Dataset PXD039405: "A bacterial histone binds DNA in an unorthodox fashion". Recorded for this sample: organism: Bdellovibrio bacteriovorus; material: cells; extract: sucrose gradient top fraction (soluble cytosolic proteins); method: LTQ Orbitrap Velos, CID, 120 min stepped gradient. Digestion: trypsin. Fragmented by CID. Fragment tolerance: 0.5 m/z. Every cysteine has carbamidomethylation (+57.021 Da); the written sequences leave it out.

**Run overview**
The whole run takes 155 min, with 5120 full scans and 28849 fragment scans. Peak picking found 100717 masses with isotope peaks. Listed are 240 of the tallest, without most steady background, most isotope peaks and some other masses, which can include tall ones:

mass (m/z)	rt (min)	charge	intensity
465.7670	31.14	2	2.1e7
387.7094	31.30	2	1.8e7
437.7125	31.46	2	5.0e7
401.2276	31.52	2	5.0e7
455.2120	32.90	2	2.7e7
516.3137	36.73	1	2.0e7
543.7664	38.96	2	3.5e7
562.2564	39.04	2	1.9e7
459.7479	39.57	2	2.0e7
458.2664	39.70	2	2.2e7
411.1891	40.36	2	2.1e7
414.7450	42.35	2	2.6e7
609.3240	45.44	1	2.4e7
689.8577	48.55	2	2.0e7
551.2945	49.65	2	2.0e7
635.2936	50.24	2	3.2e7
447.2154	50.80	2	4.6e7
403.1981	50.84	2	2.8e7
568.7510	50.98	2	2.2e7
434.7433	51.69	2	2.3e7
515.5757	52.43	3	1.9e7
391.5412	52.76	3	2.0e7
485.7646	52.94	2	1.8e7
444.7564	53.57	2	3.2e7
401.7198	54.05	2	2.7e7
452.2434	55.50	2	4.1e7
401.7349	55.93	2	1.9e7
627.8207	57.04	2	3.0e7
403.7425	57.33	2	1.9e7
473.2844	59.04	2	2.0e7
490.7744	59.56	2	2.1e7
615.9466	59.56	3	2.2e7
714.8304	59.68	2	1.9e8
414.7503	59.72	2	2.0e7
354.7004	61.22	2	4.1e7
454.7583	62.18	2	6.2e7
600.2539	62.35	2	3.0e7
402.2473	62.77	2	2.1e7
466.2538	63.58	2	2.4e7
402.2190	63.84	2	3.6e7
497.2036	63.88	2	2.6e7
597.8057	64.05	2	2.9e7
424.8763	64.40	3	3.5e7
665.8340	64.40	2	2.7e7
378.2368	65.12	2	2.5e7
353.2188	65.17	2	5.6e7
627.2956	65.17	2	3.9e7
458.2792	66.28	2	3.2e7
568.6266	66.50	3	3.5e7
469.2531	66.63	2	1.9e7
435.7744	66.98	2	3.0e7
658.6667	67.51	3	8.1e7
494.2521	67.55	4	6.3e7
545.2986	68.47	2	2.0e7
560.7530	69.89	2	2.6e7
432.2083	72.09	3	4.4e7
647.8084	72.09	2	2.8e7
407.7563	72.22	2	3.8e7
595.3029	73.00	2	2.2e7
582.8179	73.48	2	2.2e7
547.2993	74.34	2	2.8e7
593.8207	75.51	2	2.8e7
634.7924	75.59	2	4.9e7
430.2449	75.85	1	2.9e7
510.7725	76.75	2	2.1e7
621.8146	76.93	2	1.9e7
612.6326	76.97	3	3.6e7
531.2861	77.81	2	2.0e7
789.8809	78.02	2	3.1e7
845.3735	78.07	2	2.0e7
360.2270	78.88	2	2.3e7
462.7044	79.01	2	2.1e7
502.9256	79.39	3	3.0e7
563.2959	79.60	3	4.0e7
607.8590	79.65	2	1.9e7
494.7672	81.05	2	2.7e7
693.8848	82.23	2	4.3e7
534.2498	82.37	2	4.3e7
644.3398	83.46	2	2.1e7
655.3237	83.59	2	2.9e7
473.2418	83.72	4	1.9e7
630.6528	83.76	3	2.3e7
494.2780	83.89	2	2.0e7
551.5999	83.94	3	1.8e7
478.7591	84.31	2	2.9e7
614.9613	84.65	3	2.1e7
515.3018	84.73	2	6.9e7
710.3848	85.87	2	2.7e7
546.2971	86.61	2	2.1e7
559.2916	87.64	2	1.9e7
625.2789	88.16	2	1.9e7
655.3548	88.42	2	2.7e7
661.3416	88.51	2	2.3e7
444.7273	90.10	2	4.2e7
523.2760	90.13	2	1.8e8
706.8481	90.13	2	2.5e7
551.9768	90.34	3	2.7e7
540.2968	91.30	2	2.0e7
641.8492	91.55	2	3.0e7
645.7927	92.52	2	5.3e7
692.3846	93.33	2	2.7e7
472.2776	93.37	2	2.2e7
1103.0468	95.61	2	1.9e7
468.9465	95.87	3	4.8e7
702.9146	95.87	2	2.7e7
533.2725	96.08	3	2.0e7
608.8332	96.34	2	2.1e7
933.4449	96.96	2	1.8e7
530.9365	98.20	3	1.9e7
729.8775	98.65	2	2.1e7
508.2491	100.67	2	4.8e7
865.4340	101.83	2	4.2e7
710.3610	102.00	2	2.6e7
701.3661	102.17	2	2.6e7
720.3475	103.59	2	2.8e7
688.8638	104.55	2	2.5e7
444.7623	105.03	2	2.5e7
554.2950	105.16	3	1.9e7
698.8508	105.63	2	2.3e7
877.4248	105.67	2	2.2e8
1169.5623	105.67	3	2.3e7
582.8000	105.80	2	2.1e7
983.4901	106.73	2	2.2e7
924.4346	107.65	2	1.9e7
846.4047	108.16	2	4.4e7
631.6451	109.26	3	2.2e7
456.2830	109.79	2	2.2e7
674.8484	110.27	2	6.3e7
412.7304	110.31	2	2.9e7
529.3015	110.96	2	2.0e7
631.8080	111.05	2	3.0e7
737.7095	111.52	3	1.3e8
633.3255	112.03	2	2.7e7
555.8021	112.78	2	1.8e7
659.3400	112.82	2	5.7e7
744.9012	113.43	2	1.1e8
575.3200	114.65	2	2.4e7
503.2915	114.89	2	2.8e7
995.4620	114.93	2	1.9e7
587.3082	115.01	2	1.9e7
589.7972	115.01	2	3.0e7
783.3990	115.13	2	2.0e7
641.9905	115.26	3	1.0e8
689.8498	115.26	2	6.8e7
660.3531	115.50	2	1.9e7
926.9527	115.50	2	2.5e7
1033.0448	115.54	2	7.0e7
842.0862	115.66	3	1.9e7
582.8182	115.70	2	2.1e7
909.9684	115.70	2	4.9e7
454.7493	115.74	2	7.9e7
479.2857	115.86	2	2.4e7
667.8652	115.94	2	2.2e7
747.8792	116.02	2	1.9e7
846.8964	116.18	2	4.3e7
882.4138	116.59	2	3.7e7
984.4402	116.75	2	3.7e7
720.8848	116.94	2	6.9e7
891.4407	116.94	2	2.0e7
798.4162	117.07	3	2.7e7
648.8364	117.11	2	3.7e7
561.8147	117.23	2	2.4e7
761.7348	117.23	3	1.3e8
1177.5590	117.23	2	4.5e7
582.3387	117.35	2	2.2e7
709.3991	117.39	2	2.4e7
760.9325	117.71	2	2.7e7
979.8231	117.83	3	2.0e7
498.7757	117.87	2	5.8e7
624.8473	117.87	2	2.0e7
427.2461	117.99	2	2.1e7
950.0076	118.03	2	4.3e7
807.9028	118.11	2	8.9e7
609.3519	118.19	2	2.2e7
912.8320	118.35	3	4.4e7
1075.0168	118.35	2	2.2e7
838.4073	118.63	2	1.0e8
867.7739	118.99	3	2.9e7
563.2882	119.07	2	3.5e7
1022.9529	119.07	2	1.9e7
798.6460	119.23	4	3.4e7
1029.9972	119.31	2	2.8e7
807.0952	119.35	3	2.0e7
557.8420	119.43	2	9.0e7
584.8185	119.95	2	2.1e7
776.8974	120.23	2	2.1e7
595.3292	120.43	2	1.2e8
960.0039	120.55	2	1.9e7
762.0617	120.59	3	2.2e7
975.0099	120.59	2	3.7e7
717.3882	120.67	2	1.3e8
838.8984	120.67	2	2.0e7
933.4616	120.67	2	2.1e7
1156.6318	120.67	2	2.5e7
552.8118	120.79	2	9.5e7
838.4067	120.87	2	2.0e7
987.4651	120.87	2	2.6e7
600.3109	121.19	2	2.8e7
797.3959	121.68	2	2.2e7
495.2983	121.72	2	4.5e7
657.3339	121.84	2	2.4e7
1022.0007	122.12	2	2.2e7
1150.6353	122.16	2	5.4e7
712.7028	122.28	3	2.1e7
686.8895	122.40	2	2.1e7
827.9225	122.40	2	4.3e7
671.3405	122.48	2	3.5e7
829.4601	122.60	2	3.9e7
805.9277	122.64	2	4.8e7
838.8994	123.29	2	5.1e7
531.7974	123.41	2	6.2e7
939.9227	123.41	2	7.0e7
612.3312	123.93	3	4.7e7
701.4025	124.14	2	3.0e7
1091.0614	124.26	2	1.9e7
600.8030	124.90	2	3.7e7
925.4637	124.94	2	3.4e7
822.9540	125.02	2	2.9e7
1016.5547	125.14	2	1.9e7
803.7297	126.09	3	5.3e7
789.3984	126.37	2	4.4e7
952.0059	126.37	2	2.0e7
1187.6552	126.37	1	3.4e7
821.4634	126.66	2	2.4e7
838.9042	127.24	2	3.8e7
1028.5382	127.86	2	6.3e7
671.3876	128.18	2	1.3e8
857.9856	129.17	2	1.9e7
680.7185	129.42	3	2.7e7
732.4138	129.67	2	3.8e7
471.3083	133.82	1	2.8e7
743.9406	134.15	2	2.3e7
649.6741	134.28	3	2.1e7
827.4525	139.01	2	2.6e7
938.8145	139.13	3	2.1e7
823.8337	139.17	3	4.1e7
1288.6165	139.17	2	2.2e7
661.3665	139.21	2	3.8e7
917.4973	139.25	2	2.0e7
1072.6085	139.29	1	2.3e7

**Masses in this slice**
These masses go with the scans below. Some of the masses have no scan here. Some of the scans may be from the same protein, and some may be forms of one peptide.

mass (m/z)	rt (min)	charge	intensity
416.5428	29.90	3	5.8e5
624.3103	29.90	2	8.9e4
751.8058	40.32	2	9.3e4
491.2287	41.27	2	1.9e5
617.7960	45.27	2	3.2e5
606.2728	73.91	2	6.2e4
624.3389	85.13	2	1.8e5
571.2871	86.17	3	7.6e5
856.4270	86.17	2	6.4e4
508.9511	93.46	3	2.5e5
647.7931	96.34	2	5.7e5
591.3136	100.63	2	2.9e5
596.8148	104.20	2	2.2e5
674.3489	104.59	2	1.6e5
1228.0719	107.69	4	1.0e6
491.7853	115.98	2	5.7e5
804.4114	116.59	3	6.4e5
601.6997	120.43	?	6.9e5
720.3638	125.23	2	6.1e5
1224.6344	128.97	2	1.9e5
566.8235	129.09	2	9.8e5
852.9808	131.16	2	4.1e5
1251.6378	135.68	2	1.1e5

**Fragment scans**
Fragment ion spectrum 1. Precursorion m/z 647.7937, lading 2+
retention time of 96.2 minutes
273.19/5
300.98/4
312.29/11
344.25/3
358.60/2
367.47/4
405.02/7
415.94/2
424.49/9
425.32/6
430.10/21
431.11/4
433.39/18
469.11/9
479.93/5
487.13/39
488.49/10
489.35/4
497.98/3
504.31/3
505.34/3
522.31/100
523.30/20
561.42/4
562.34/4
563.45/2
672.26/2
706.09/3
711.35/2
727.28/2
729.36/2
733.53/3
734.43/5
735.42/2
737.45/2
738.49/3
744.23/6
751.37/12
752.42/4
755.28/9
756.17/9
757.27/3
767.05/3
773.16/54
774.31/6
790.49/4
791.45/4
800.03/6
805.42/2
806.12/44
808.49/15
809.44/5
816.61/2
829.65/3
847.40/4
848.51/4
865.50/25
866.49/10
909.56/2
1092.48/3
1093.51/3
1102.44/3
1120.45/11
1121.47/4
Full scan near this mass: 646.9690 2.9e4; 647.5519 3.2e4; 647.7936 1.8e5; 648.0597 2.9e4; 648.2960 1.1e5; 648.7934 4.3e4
Peak labels: -
Top candidate: no peptide assigned

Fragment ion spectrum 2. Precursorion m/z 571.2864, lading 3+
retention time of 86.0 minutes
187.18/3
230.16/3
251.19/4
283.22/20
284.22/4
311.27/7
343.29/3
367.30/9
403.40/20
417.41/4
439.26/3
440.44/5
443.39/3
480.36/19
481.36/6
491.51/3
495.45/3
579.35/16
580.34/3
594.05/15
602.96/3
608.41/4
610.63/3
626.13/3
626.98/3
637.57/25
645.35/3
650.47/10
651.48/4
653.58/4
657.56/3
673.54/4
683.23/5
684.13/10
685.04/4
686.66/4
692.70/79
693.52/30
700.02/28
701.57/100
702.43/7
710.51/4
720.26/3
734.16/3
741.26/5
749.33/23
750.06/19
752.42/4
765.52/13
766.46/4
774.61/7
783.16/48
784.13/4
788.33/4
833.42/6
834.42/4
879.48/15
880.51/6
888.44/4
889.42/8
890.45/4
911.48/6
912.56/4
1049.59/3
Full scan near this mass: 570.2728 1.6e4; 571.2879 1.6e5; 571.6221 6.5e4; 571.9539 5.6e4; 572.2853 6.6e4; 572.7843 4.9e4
Peak labels:
367.30  y3
480.36  y4
579.35  y5
650.47  y6
765.52  y7
879.48  y8
440.44  y8^2
1049.59  y10
594.05  y11^2
637.57  y12^2
701.57  y13^2
783.16  y14^2
311.27  b2
439.26  b3
833.42  b7
417.41  b7^2
673.54  b12^2
645.35  b5-H2O
283.22  a2
692.70  y13-H2O^2 or b13-H2O^2
481.36  y4+i
580.34  y5+i
651.48  y6+i
766.46  y7+i
834.42  b7+i
880.51  y8+i
Top candidate: FYQSHGINDAVLGYK (prob. 0.99)
Protein: Serine esterase, putative (estA, Q6MIF3)

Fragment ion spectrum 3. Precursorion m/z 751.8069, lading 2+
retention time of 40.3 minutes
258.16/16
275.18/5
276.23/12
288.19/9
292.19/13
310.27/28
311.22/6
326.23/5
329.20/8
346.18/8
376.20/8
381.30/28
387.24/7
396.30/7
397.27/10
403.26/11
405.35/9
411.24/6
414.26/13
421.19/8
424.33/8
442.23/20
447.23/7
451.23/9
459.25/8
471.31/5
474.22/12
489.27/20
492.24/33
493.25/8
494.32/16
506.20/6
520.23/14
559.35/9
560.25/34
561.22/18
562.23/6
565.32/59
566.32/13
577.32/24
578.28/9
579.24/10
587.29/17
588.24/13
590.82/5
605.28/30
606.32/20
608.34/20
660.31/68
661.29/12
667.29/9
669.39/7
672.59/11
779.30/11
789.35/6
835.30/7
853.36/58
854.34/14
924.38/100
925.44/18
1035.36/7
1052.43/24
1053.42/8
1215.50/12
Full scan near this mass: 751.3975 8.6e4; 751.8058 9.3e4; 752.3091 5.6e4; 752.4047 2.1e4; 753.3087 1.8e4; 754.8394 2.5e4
Peak labels:
276.23  y2
405.35  y3
520.23  y4
667.29  y5
853.36  y7
924.38  y8
1052.43  y9
1215.50  y10
608.34  y10^2
288.19  b3
451.23  b4
579.24  b5
779.30  b7
258.16  y2-H2O
387.24  y3-H2O
835.30  y7-H2O
1035.36  y9-NH3
854.34  y7+i
925.44  y8+i
1053.42  y9+i
Top candidate: SAEYQAEGM[Oxidation]DETR (prob. 0.99)
Protein: ATP-dependent Clp protease subunit (clpA, Q6MNG8)

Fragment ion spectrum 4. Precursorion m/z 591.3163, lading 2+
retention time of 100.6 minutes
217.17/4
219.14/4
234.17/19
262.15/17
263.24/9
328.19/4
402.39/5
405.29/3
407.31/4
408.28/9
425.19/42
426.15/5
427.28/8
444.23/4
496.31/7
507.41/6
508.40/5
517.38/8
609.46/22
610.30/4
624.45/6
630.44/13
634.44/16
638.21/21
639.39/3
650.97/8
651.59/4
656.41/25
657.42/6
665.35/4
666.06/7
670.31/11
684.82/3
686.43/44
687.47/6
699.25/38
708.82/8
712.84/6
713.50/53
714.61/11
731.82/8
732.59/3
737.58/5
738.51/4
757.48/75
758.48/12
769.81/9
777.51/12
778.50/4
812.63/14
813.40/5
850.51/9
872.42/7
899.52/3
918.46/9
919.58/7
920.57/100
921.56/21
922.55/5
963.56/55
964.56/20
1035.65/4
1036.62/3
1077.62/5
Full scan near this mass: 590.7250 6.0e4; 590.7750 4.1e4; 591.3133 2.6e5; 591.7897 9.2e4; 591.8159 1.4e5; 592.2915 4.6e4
Peak labels:
686.43  y6
757.48  y7
920.57  y8
262.15  b2
425.19  b3
496.31  b4
609.46  b5
1035.65  b9
407.31  b3-H2O
408.28  b3-NH3
918.46  b8-H2O
234.17  a2
426.15  b3+i
610.30  b5+i
687.47  y6+i
758.48  y7+i
921.56  y8+i
1036.62  b9+i
Top candidate: NFYALPTEVK (prob. 0.98)
Protein: 2-oxoglutarate-dependent ethylene/succinate-forming enzyme (Bd0452, Q6MQL3)

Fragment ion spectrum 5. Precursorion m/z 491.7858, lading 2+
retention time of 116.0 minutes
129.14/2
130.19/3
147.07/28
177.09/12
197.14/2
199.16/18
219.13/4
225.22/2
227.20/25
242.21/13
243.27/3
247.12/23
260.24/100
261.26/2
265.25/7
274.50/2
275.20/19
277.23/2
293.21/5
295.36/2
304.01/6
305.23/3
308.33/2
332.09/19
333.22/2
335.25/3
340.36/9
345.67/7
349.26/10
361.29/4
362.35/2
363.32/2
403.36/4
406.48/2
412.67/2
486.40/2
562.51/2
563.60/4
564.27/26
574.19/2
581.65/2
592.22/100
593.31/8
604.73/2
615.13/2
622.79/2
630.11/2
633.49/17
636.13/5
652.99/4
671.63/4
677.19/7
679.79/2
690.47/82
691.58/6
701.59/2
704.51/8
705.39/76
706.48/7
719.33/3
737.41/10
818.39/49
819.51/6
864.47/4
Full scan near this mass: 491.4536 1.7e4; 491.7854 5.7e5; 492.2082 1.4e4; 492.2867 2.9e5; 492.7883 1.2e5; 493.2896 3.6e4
Peak labels:
147.07  y1
260.24  y2
486.40  y4
633.49  y5
690.47  y6
293.21  b2
129.14  y1-H2O
130.19  y1-NH3
242.21  y2-H2O
275.20  b2-H2O
332.09  b3-H2O
592.22  b5-H2O
705.39  b6-H2O
818.39  b7-H2O
265.25  a2
593.31  b5-H2O+i
691.58  y6+i
706.48  b6-H2O+i
819.51  b7-H2O+i
Top candidate: EYGFIILK (prob. 0.80)
Protein: 2-oxoglutarate-dependent ethylene/succinate-forming enzyme (Bd0452, Q6MQL3), if the peptide is right

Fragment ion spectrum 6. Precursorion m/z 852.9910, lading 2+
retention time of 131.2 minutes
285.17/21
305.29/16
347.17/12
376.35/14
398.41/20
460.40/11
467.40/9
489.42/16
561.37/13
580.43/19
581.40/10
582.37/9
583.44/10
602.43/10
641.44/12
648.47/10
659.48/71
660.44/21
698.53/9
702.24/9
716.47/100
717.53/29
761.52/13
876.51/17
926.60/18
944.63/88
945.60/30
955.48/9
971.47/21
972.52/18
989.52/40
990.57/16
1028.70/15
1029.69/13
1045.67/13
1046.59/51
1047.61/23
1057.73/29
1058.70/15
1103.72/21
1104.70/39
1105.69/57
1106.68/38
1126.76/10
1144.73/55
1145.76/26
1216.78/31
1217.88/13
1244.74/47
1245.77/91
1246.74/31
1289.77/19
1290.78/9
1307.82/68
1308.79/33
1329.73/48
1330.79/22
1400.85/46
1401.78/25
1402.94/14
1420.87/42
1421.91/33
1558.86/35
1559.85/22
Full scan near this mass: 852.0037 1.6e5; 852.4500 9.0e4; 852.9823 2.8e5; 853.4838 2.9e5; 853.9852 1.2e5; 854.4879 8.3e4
Peak labels:
305.29  y3
376.35  y4
489.42  y5
602.43  y6
659.48  y7
716.47  y8
944.63  y10
1057.73  y11
1144.73  y12
1307.82  y13
1420.87  y14
285.17  b3
398.41  b4
561.37  b5
648.47  b6
761.52  b7
876.51  b8
989.52  b9
1046.59  b10
1103.72  b11
1216.78  b12
1329.73  b13
1400.85  b14
1558.86  b16
641.44  y7-H2O
698.53  y8-H2O
926.60  y10-H2O
1126.76  y12-H2O
1289.77  y13-H2O
1028.70  b10-H2O
660.44  y7+i
717.53  y8+i
945.60  y10+i
990.57  b9+i
1047.61  b10+i
1058.70  y11+i
1145.76  y12+i
1217.88  b12+i
1308.79  y13+i
1330.79  b13+i
1401.78  b14+i
1421.91  y14+i
1559.85  b16+i
Top candidate: NAVIYSLDLGGLLAGTK (prob. 0.90)
Protein: ATP-dependent Clp protease subunit (clpA, Q6MNG8)

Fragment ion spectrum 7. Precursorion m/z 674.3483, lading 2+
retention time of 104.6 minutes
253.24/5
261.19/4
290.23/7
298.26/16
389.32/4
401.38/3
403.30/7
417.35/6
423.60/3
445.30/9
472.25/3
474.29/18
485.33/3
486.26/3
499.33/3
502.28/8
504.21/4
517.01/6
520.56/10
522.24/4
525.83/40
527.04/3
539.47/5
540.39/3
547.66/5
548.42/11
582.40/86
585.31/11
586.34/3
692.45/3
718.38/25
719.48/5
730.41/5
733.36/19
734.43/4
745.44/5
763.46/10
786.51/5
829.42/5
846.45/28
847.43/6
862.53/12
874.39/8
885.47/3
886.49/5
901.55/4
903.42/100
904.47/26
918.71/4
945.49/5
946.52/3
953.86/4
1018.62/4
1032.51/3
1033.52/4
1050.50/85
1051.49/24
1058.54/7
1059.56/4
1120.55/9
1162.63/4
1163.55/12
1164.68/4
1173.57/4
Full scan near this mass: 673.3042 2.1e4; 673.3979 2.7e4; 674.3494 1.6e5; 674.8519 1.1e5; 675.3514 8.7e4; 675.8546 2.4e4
Peak labels:
290.23  y2
403.30  y3
474.29  y4
718.38  y6
846.45  y7
903.42  y8
1050.50  y9
525.83  y9^2
1163.55  y10
582.40  y10^2
298.26  b3
445.30  b4
502.28  b5
745.44  b7
874.39  b8
945.49  b9
1058.54  b10
1173.57  b11
585.31  y5-H2O
829.42  y7-NH3
885.47  y8-H2O
886.49  y8-NH3
1032.51  y9-H2O
1033.52  y9-NH3
417.35  a4
719.48  y6+i
847.43  y7+i
904.47  y8+i
946.52  b9+i
1051.49  y9+i
1059.56  b10+i
1164.68  y10+i
Top candidate: ALIFGQDEAIDR (prob. 0.99)
Protein: ATP-dependent Clp protease subunit (clpA, Q6MNG8)

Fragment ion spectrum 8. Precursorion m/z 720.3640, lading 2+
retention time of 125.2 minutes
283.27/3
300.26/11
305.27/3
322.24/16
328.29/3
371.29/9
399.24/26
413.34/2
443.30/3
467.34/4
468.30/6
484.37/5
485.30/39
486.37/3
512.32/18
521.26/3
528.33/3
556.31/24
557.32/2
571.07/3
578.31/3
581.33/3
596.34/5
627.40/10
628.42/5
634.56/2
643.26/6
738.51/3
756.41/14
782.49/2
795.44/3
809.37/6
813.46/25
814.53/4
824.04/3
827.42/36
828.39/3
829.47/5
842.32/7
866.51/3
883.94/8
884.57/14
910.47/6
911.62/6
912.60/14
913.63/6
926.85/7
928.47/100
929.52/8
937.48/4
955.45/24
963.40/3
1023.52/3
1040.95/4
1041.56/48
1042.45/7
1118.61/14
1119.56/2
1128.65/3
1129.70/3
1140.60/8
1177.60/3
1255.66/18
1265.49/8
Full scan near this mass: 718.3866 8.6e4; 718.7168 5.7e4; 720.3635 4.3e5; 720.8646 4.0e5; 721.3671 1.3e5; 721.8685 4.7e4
Peak labels:
322.24  y2
485.30  y3
556.31  y4
813.46  y7
928.47  y8
1041.56  y9
521.26  y9^2
1140.60  y10
1255.66  y11
300.26  b3
399.24  b4
512.32  b5
627.40  b6
756.41  b7
827.42  b8
884.57  b9
955.45  b10
1118.61  b11
305.27  y2-NH3
467.34  y3-H2O
468.30  y3-NH3
596.34  y5-NH3
795.44  y7-H2O
910.47  y8-H2O
1023.52  y9-H2O
738.51  b7-H2O
809.37  b8-H2O
866.51  b9-H2O
937.48  b10-H2O
371.29  a4
484.37  a5
486.37  y3+i
557.32  y4+i
814.53  y7+i
828.39  b8+i
929.52  y8+i
1042.45  y9+i
1119.56  b11+i
Top candidate: AIDVLDEAGAYFR (prob. 0.99)
Protein: ATP-dependent Clp protease subunit (clpA, Q6MNG8)

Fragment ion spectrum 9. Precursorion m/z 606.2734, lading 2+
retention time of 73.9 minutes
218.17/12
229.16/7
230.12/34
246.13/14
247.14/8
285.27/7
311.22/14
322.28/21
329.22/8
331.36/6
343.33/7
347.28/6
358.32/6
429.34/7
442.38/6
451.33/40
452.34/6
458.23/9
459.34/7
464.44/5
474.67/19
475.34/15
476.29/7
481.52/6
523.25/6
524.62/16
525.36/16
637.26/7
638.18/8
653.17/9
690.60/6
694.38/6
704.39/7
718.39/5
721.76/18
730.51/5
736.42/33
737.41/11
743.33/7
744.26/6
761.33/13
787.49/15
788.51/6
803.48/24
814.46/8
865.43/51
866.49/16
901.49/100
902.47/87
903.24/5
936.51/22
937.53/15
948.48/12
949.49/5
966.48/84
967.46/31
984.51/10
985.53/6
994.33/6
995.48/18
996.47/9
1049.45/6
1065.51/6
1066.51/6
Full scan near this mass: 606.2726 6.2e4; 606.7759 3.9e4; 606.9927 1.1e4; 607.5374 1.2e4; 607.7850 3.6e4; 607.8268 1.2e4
Peak labels:
322.28  y2
451.33  y3
736.42  y6
865.43  y7
966.48  y8
246.13  b2
347.28  b3
761.33  b7
718.39  y6-H2O
948.48  y8-H2O
229.16  b2-NH3
329.22  b3-H2O
458.23  b4-H2O
743.33  b7-H2O
218.17  a2
452.34  y3+i
737.41  y6+i
866.49  y7+i
967.46  y8+i
Top candidate: NMTEEGVEFR (prob. 0.99)
Protein: Queuine tRNA-ribosyltransferase (tgt, Q6MKZ0)

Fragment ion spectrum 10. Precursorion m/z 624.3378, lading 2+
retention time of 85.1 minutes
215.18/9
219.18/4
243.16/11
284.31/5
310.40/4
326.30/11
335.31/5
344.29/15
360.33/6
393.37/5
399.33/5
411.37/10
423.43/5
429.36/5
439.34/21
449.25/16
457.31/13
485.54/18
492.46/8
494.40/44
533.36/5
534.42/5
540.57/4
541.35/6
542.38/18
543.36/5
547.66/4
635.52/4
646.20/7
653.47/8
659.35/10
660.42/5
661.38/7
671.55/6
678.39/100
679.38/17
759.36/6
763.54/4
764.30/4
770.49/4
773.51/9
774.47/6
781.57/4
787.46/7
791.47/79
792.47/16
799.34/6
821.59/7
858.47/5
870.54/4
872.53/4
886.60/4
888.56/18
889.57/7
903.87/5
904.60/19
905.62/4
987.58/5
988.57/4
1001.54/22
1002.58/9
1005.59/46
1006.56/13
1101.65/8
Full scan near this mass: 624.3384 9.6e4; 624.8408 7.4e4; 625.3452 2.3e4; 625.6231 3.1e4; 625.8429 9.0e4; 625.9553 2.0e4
Peak labels:
335.31  y3
449.25  y4
678.39  y6
791.47  y7
904.60  y8
1005.59  y9
243.16  b2
344.29  b3
457.31  b4
671.55  b6
1101.65  b10
661.38  y6-NH3
773.51  y7-H2O
886.60  y8-H2O
987.58  y9-H2O
494.40  y9-H2O^2
326.30  b3-H2O
439.34  b4-H2O
653.47  b6-H2O
781.57  b7-H2O
215.18  a2
429.36  a4
542.38  a5
679.38  y6+i
792.47  y7+i
905.62  y8+i
1006.56  y9+i
Top candidate: LETLLTQNGMK (prob. 0.99)
Protein: Serine esterase, putative (estA, Q6MIF3)

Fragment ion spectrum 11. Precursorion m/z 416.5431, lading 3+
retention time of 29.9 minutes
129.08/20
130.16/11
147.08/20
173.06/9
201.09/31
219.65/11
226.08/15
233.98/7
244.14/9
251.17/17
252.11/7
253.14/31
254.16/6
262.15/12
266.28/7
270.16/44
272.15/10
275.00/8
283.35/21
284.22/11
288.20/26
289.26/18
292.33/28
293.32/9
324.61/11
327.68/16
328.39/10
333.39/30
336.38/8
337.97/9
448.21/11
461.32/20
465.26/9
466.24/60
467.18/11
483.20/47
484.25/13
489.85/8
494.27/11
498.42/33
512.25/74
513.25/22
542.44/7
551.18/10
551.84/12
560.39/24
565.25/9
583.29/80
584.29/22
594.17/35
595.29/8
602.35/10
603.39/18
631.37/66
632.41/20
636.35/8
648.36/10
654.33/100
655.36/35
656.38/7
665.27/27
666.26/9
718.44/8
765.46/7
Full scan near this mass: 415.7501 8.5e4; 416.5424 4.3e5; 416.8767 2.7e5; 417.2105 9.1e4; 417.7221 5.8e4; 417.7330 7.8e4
Peak labels:
147.08  y1
512.25  y4
583.29  y5
292.33  y5^2
654.33  y6
327.68  y6^2
498.42  y9^2
253.14  b2
466.24  b4
594.17  b5
665.27  b6
333.39  b6^2
483.20  b9^2
551.18  b10^2
129.08  y1-H2O
494.27  y4-H2O
765.46  y7-NH3
448.21  b4-H2O
542.44  b10-H2O^2
467.18  b4+i
513.25  y4+i
584.29  y5+i
595.29  b5+i
655.36  y6+i
666.26  b6+i
Top candidate: DHNVQAADLHK (prob. 0.99)
Protein: 2-oxoglutarate-dependent ethylene/succinate-forming enzyme (Bd0452, Q6MQL3)

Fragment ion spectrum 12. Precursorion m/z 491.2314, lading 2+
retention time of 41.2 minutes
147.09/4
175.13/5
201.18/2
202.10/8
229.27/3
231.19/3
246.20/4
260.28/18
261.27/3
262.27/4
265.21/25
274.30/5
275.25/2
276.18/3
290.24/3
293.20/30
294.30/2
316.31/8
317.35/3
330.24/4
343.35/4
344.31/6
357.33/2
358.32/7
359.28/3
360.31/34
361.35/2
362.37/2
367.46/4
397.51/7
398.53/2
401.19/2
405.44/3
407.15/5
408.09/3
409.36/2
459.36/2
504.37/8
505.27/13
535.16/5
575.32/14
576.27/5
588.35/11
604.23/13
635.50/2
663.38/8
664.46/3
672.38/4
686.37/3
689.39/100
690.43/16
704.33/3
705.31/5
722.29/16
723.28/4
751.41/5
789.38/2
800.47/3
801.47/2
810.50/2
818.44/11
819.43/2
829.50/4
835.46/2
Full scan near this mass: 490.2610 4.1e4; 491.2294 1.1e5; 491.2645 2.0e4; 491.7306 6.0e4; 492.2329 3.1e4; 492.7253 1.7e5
Peak labels:
147.09  y1
260.28  y2
504.37  y4
575.32  y5
689.39  y6
818.44  y7
293.20  b2
407.15  b3
722.29  b6
835.46  b7
357.33  y3-H2O
672.38  y6-NH3
800.47  y7-H2O
704.33  b6-H2O
705.31  b6-NH3
265.21  a2
576.27  y5+i
690.43  y6+i
723.28  b6+i
819.43  y7+i
Top candidate: YENAEDIK (prob. 0.99)
Protein: ATP-dependent Clp protease subunit (clpA, Q6MNG8)

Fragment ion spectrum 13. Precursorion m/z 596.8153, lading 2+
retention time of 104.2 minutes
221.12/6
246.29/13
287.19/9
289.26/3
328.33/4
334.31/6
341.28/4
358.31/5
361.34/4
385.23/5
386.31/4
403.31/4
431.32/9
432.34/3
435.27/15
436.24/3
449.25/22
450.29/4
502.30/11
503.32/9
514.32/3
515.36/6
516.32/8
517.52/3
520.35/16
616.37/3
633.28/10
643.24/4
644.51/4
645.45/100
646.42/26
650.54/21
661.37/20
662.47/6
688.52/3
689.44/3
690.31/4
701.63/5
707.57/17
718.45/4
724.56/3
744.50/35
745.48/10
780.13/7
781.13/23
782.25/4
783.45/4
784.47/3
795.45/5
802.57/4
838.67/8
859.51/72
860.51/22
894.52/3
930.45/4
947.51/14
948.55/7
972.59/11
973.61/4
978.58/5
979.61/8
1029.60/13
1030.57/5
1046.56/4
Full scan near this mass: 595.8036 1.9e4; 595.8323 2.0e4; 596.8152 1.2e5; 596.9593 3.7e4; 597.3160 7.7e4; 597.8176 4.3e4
Peak labels:
246.29  y2
361.34  y3
645.45  y6
744.50  y7
859.51  y8
972.59  y9
1029.60  y10
221.12  b2
334.31  b3
449.25  b4
661.37  b6
718.45  b7
947.51  b9
1046.56  b10
514.32  y5-H2O
431.32  b4-H2O
930.45  b9-NH3
520.35  a5
432.34  b4-H2O+i
450.29  b4+i
646.42  y6+i
662.47  b6+i
745.48  y7+i
860.51  y8+i
948.55  b9+i
973.61  y9+i
1030.57  y10+i
Top candidate: YGIDVLGNDVK (prob. 0.99)
Protein: TsaA-like domain-containing protein (Bd2256, Q6MKX1)

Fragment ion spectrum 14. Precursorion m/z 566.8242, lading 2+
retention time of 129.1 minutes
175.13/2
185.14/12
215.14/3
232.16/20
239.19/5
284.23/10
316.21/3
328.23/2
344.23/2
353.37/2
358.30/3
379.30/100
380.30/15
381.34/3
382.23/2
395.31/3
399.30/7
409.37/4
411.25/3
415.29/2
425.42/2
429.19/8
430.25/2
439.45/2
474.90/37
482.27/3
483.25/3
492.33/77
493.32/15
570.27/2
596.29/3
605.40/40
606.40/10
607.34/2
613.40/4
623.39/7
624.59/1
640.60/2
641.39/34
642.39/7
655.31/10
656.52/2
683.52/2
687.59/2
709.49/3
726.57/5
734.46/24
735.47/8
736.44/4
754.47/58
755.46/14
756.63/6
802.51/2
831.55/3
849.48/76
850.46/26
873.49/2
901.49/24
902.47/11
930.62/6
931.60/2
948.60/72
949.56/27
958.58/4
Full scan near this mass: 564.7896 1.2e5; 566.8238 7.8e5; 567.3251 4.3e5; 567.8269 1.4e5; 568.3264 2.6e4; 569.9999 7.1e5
Peak labels:
175.13  y1
232.16  y2
379.30  y3
492.33  y4
605.40  y5
734.46  y6
849.48  y7
425.42  y7^2
948.60  y8
474.90  y8^2
185.14  b2
284.23  b3
399.30  b4
641.39  b6
754.47  b7
901.49  b8
958.58  b9
215.14  y2-NH3
831.55  y7-H2O
623.39  b6-H2O
613.40  a6
380.30  y3+i
493.32  y4+i
606.40  y5+i
624.59  b6-H2O+i
642.39  b6+i
735.47  y6+i
755.46  b7+i
850.46  y7+i
902.47  b8+i
949.56  y8+i
Top candidate: ALVDELLFGR (prob. 0.99)
Protein: ATP-dependent Clp protease subunit (clpA, Q6MNG8)

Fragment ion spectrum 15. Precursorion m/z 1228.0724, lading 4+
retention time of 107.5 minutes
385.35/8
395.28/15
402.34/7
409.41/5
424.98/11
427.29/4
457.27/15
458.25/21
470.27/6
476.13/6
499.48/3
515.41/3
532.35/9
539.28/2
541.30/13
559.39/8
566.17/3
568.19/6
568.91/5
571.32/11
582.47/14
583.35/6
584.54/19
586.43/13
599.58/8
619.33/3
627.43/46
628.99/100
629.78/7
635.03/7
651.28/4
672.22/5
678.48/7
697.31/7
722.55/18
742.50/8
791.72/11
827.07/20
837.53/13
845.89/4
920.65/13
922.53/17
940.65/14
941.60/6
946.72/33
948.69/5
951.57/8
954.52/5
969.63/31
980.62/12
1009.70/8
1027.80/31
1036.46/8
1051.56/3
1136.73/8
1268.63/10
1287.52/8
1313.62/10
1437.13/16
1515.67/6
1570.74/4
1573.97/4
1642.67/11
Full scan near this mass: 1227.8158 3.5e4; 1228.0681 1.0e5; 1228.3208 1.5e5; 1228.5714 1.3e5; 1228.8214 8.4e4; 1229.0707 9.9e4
Peak labels: -
Top candidate: unassigned

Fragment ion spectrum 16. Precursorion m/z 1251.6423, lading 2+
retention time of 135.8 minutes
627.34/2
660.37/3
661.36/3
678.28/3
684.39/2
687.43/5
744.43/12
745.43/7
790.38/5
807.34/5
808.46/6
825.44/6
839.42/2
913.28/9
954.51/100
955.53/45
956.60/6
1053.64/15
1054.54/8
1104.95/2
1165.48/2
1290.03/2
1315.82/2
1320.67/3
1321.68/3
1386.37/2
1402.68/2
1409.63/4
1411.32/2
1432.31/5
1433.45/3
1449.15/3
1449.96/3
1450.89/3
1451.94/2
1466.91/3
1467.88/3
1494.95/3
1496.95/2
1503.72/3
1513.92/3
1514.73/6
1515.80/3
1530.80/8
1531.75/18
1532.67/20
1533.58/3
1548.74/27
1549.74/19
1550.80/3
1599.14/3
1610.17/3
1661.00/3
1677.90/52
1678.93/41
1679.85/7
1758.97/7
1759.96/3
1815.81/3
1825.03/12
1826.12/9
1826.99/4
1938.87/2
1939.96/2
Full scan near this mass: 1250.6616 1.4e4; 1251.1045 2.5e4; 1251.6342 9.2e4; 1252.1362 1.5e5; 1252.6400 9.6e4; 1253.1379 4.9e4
Peak labels:
687.43  y6
744.43  y7
954.51  y9
1053.64  y10
1466.91  y14
1677.90  y16
1825.03  y17
913.28  y17^2
678.28  b5
825.44  b6
1320.67  b11
1548.74  b13
1758.97  b15
1815.81  b16
660.37  b5-H2O
661.36  b5-NH3
807.34  b6-H2O
808.46  b6-NH3
1530.80  b13-H2O
1531.75  b13-NH3
745.43  y7+i
955.53  y9+i
1054.54  y10+i
1321.68  b11+i
1467.88  y14+i
1532.67  b13-NH3+i
1549.74  b13+i
1678.93  y16+i
1759.96  b15+i
1826.12  y17+i
Top candidate: TYNWLFPNGNLEVPIGPAWTGR (prob. 0.90)
Protein: Serine esterase, putative (estA, Q6MIF3)

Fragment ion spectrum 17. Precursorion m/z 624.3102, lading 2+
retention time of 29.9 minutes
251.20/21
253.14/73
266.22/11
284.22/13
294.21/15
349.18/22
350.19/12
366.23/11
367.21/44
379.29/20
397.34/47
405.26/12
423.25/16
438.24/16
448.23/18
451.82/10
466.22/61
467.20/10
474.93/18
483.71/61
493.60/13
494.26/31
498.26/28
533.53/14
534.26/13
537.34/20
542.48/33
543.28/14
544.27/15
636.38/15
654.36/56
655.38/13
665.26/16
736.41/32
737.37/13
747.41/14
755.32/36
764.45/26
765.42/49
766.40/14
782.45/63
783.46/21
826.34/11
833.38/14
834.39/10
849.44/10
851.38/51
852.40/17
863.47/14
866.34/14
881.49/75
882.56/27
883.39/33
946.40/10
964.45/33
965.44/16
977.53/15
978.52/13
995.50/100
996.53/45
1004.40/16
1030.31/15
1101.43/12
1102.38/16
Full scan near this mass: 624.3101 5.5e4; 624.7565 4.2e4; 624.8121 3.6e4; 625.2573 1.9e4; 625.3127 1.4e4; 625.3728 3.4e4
The same neutral mass as scan 11, at another charge and at about the same time. Recurring here: scan 11's b2, b4, b6, y6 and y9^2.
Peak labels:
284.22  y2
397.34  y3
654.36  y6
782.45  y7
881.49  y8
995.50  y9
498.26  y9^2
253.14  b2
367.21  b3
466.22  b4
665.26  b6
736.41  b7
851.38  b8
964.45  b9
1101.43  b10
266.22  y2-H2O
379.29  y3-H2O
636.38  y6-H2O
764.45  y7-H2O
863.47  y8-H2O
977.53  y9-H2O
349.18  b3-H2O
448.23  b4-H2O
833.38  b8-H2O
946.40  b9-H2O
438.24  a4
467.20  b4+i
655.38  y6+i
737.37  b7+i
783.46  y7+i
852.40  b8+i
882.56  y8+i
965.44  b9+i
996.53  y9+i
Top candidate: DHNVQAADLHK (prob. 0.99)
Protein: 2-oxoglutarate-dependent ethylene/succinate-forming enzyme (Bd0452, Q6MQL3)

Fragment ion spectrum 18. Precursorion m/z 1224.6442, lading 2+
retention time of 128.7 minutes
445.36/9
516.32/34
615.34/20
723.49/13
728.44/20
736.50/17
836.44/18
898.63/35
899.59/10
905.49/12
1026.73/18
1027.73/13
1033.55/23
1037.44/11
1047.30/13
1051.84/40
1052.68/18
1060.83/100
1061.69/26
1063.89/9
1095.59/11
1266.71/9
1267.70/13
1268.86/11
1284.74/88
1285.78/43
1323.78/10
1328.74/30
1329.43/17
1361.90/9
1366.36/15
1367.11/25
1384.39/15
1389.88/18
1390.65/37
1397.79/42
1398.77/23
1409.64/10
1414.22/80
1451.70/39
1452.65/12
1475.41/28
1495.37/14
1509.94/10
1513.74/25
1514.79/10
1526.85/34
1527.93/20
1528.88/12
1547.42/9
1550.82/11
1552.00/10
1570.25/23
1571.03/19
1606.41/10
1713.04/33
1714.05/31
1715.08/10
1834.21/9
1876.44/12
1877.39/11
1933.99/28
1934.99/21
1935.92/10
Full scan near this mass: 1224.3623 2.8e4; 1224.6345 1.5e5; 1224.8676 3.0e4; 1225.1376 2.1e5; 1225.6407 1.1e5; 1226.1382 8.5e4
Peak labels:
445.36  y5
516.32  y6
615.34  y7
728.44  y8
898.63  y10
1026.73  y11
1284.74  y14
1397.79  y15
1526.85  y16
1713.04  y17
1060.83  y20^2
736.50  b6
1550.82  b13
1266.71  y14-H2O
1267.70  y14-NH3
905.49  b7-NH3
1033.55  b8-H2O
899.59  y10+i
1027.73  y11+i
1268.86  y14-NH3+i
1285.78  y14+i
1398.77  y15+i
1527.93  y16+i
1552.00  b13+i
1714.05  y17+i
Top candidate: SIQPFYWEIGNSQGLLVAGSPGK (prob. 0.90)
Protein: Putative signal peptide protein (Bd2809, Q6MJG8)

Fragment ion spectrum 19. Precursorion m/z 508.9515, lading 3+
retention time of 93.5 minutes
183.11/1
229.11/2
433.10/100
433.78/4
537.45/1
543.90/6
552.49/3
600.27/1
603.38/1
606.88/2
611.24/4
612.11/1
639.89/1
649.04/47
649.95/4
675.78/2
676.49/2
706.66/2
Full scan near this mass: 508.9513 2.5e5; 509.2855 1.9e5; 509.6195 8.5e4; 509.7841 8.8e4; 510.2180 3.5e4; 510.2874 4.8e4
Peak labels:
543.90  y9^2
649.04  y11^2
433.10  y11^3
706.66  y12^2
229.11  b2
552.49  b5
611.24  b11^2
675.78  b12^2
Top candidate: LDPLIGREDVIER (prob. 0.99)
Protein: ATP-dependent Clp protease subunit (clpA, Q6MNG8)

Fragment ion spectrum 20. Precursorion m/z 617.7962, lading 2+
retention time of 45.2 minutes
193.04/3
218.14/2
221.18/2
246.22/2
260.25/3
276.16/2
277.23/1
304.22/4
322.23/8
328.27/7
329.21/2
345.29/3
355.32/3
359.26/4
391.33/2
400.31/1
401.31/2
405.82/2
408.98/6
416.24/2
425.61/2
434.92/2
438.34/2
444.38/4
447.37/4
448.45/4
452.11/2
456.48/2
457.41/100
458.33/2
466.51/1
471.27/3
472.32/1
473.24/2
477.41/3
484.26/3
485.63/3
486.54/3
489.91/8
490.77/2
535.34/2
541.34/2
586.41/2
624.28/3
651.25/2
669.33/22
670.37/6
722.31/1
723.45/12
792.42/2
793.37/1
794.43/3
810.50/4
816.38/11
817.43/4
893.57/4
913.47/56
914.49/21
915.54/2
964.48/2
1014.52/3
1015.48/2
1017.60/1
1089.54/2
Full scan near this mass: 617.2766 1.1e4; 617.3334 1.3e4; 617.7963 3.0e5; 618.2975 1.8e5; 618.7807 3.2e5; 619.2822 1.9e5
Peak labels:
218.14  y2
355.32  y3
484.26  y4
669.33  y6
816.38  y7
913.47  y8
457.41  y8^2
1014.52  y9
221.18  b2
322.23  b3
651.25  y6-H2O
304.22  b3-H2O
401.31  b4-H2O
193.04  a2
723.45  a7
670.37  y6+i
817.43  y7+i
914.49  y8+i
1015.48  y9+i
Top candidate: GYTPFGQEHAK (prob. 0.99)
Protein: 2-oxoglutarate-dependent ethylene/succinate-forming enzyme (Bd0452, Q6MQL3)

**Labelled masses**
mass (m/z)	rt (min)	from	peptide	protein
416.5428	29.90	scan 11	DHNVQAADLHK	2-oxoglutarate-dependent ethylene/succinate-forming enzyme (Q6MQL3)
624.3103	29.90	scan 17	DHNVQAADLHK	2-oxoglutarate-dependent ethylene/succinate-forming enzyme (Q6MQL3)
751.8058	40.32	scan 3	SAEYQAEGM[Oxidation]DETR	clpA
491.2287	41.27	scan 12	YENAEDIK	clpA
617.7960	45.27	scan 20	GYTPFGQEHAK	2-oxoglutarate-dependent ethylene/succinate-forming enzyme (Q6MQL3)
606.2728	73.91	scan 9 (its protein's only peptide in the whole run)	NMTEEGVEFR	tgt (rests on one peptide)
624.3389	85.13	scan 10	LETLLTQNGMK	estA
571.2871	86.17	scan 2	FYQSHGINDAVLGYK	estA
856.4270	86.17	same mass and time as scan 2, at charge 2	FYQSHGINDAVLGYK	estA
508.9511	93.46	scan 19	LDPLIGREDVIER	clpA
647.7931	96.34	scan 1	no label	-
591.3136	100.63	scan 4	NFYALPTEVK	2-oxoglutarate-dependent ethylene/succinate-forming enzyme (Q6MQL3)
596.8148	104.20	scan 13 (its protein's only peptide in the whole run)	YGIDVLGNDVK	TsaA-like domain-containing protein (Q6MKX1) (rests on one peptide)
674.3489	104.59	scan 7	ALIFGQDEAIDR	clpA
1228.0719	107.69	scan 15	no label	-
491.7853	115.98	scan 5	EYGFIILK (uncertain)	2-oxoglutarate-dependent ethylene/succinate-forming enzyme (Q6MQL3), if the peptide is right
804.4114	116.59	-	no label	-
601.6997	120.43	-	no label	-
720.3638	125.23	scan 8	AIDVLDEAGAYFR	clpA
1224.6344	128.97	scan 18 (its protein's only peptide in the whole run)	SIQPFYWEIGNSQGLLVAGSPGK	Putative signal peptide protein (Q6MJG8) (rests on one peptide)
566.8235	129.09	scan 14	ALVDELLFGR	clpA
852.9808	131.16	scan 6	NAVIYSLDLGGLLAGTK	clpA
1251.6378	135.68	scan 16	TYNWLFPNGNLEVPIGPAWTGR	estA

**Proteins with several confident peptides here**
- Scans 2, 10 and 16: 3 peptides of Serine esterase, putative (estA, Q6MIF3). These scans cover residues 46-67, 169-183 and 188-198 of its 226 residues.
- Scans 3, 6, 7, 8, 12, 14 and 19: 7 peptides of ATP-dependent Clp protease subunit (clpA, Q6MNG8). These scans cover residues 166-178, 198-210, 255-271, 411-423, 426-433, 471-482 and 728-737 of its 776 residues.
- Scans 4, 11, 17 and 20: 3 peptides of 2-oxoglutarate-dependent ethylene/succinate-forming enzyme (Bd0452, Q6MQL3). These scans cover residues 55-65, 72-81 and 94-104 of its 327 residues. Scan 5 may belong here too.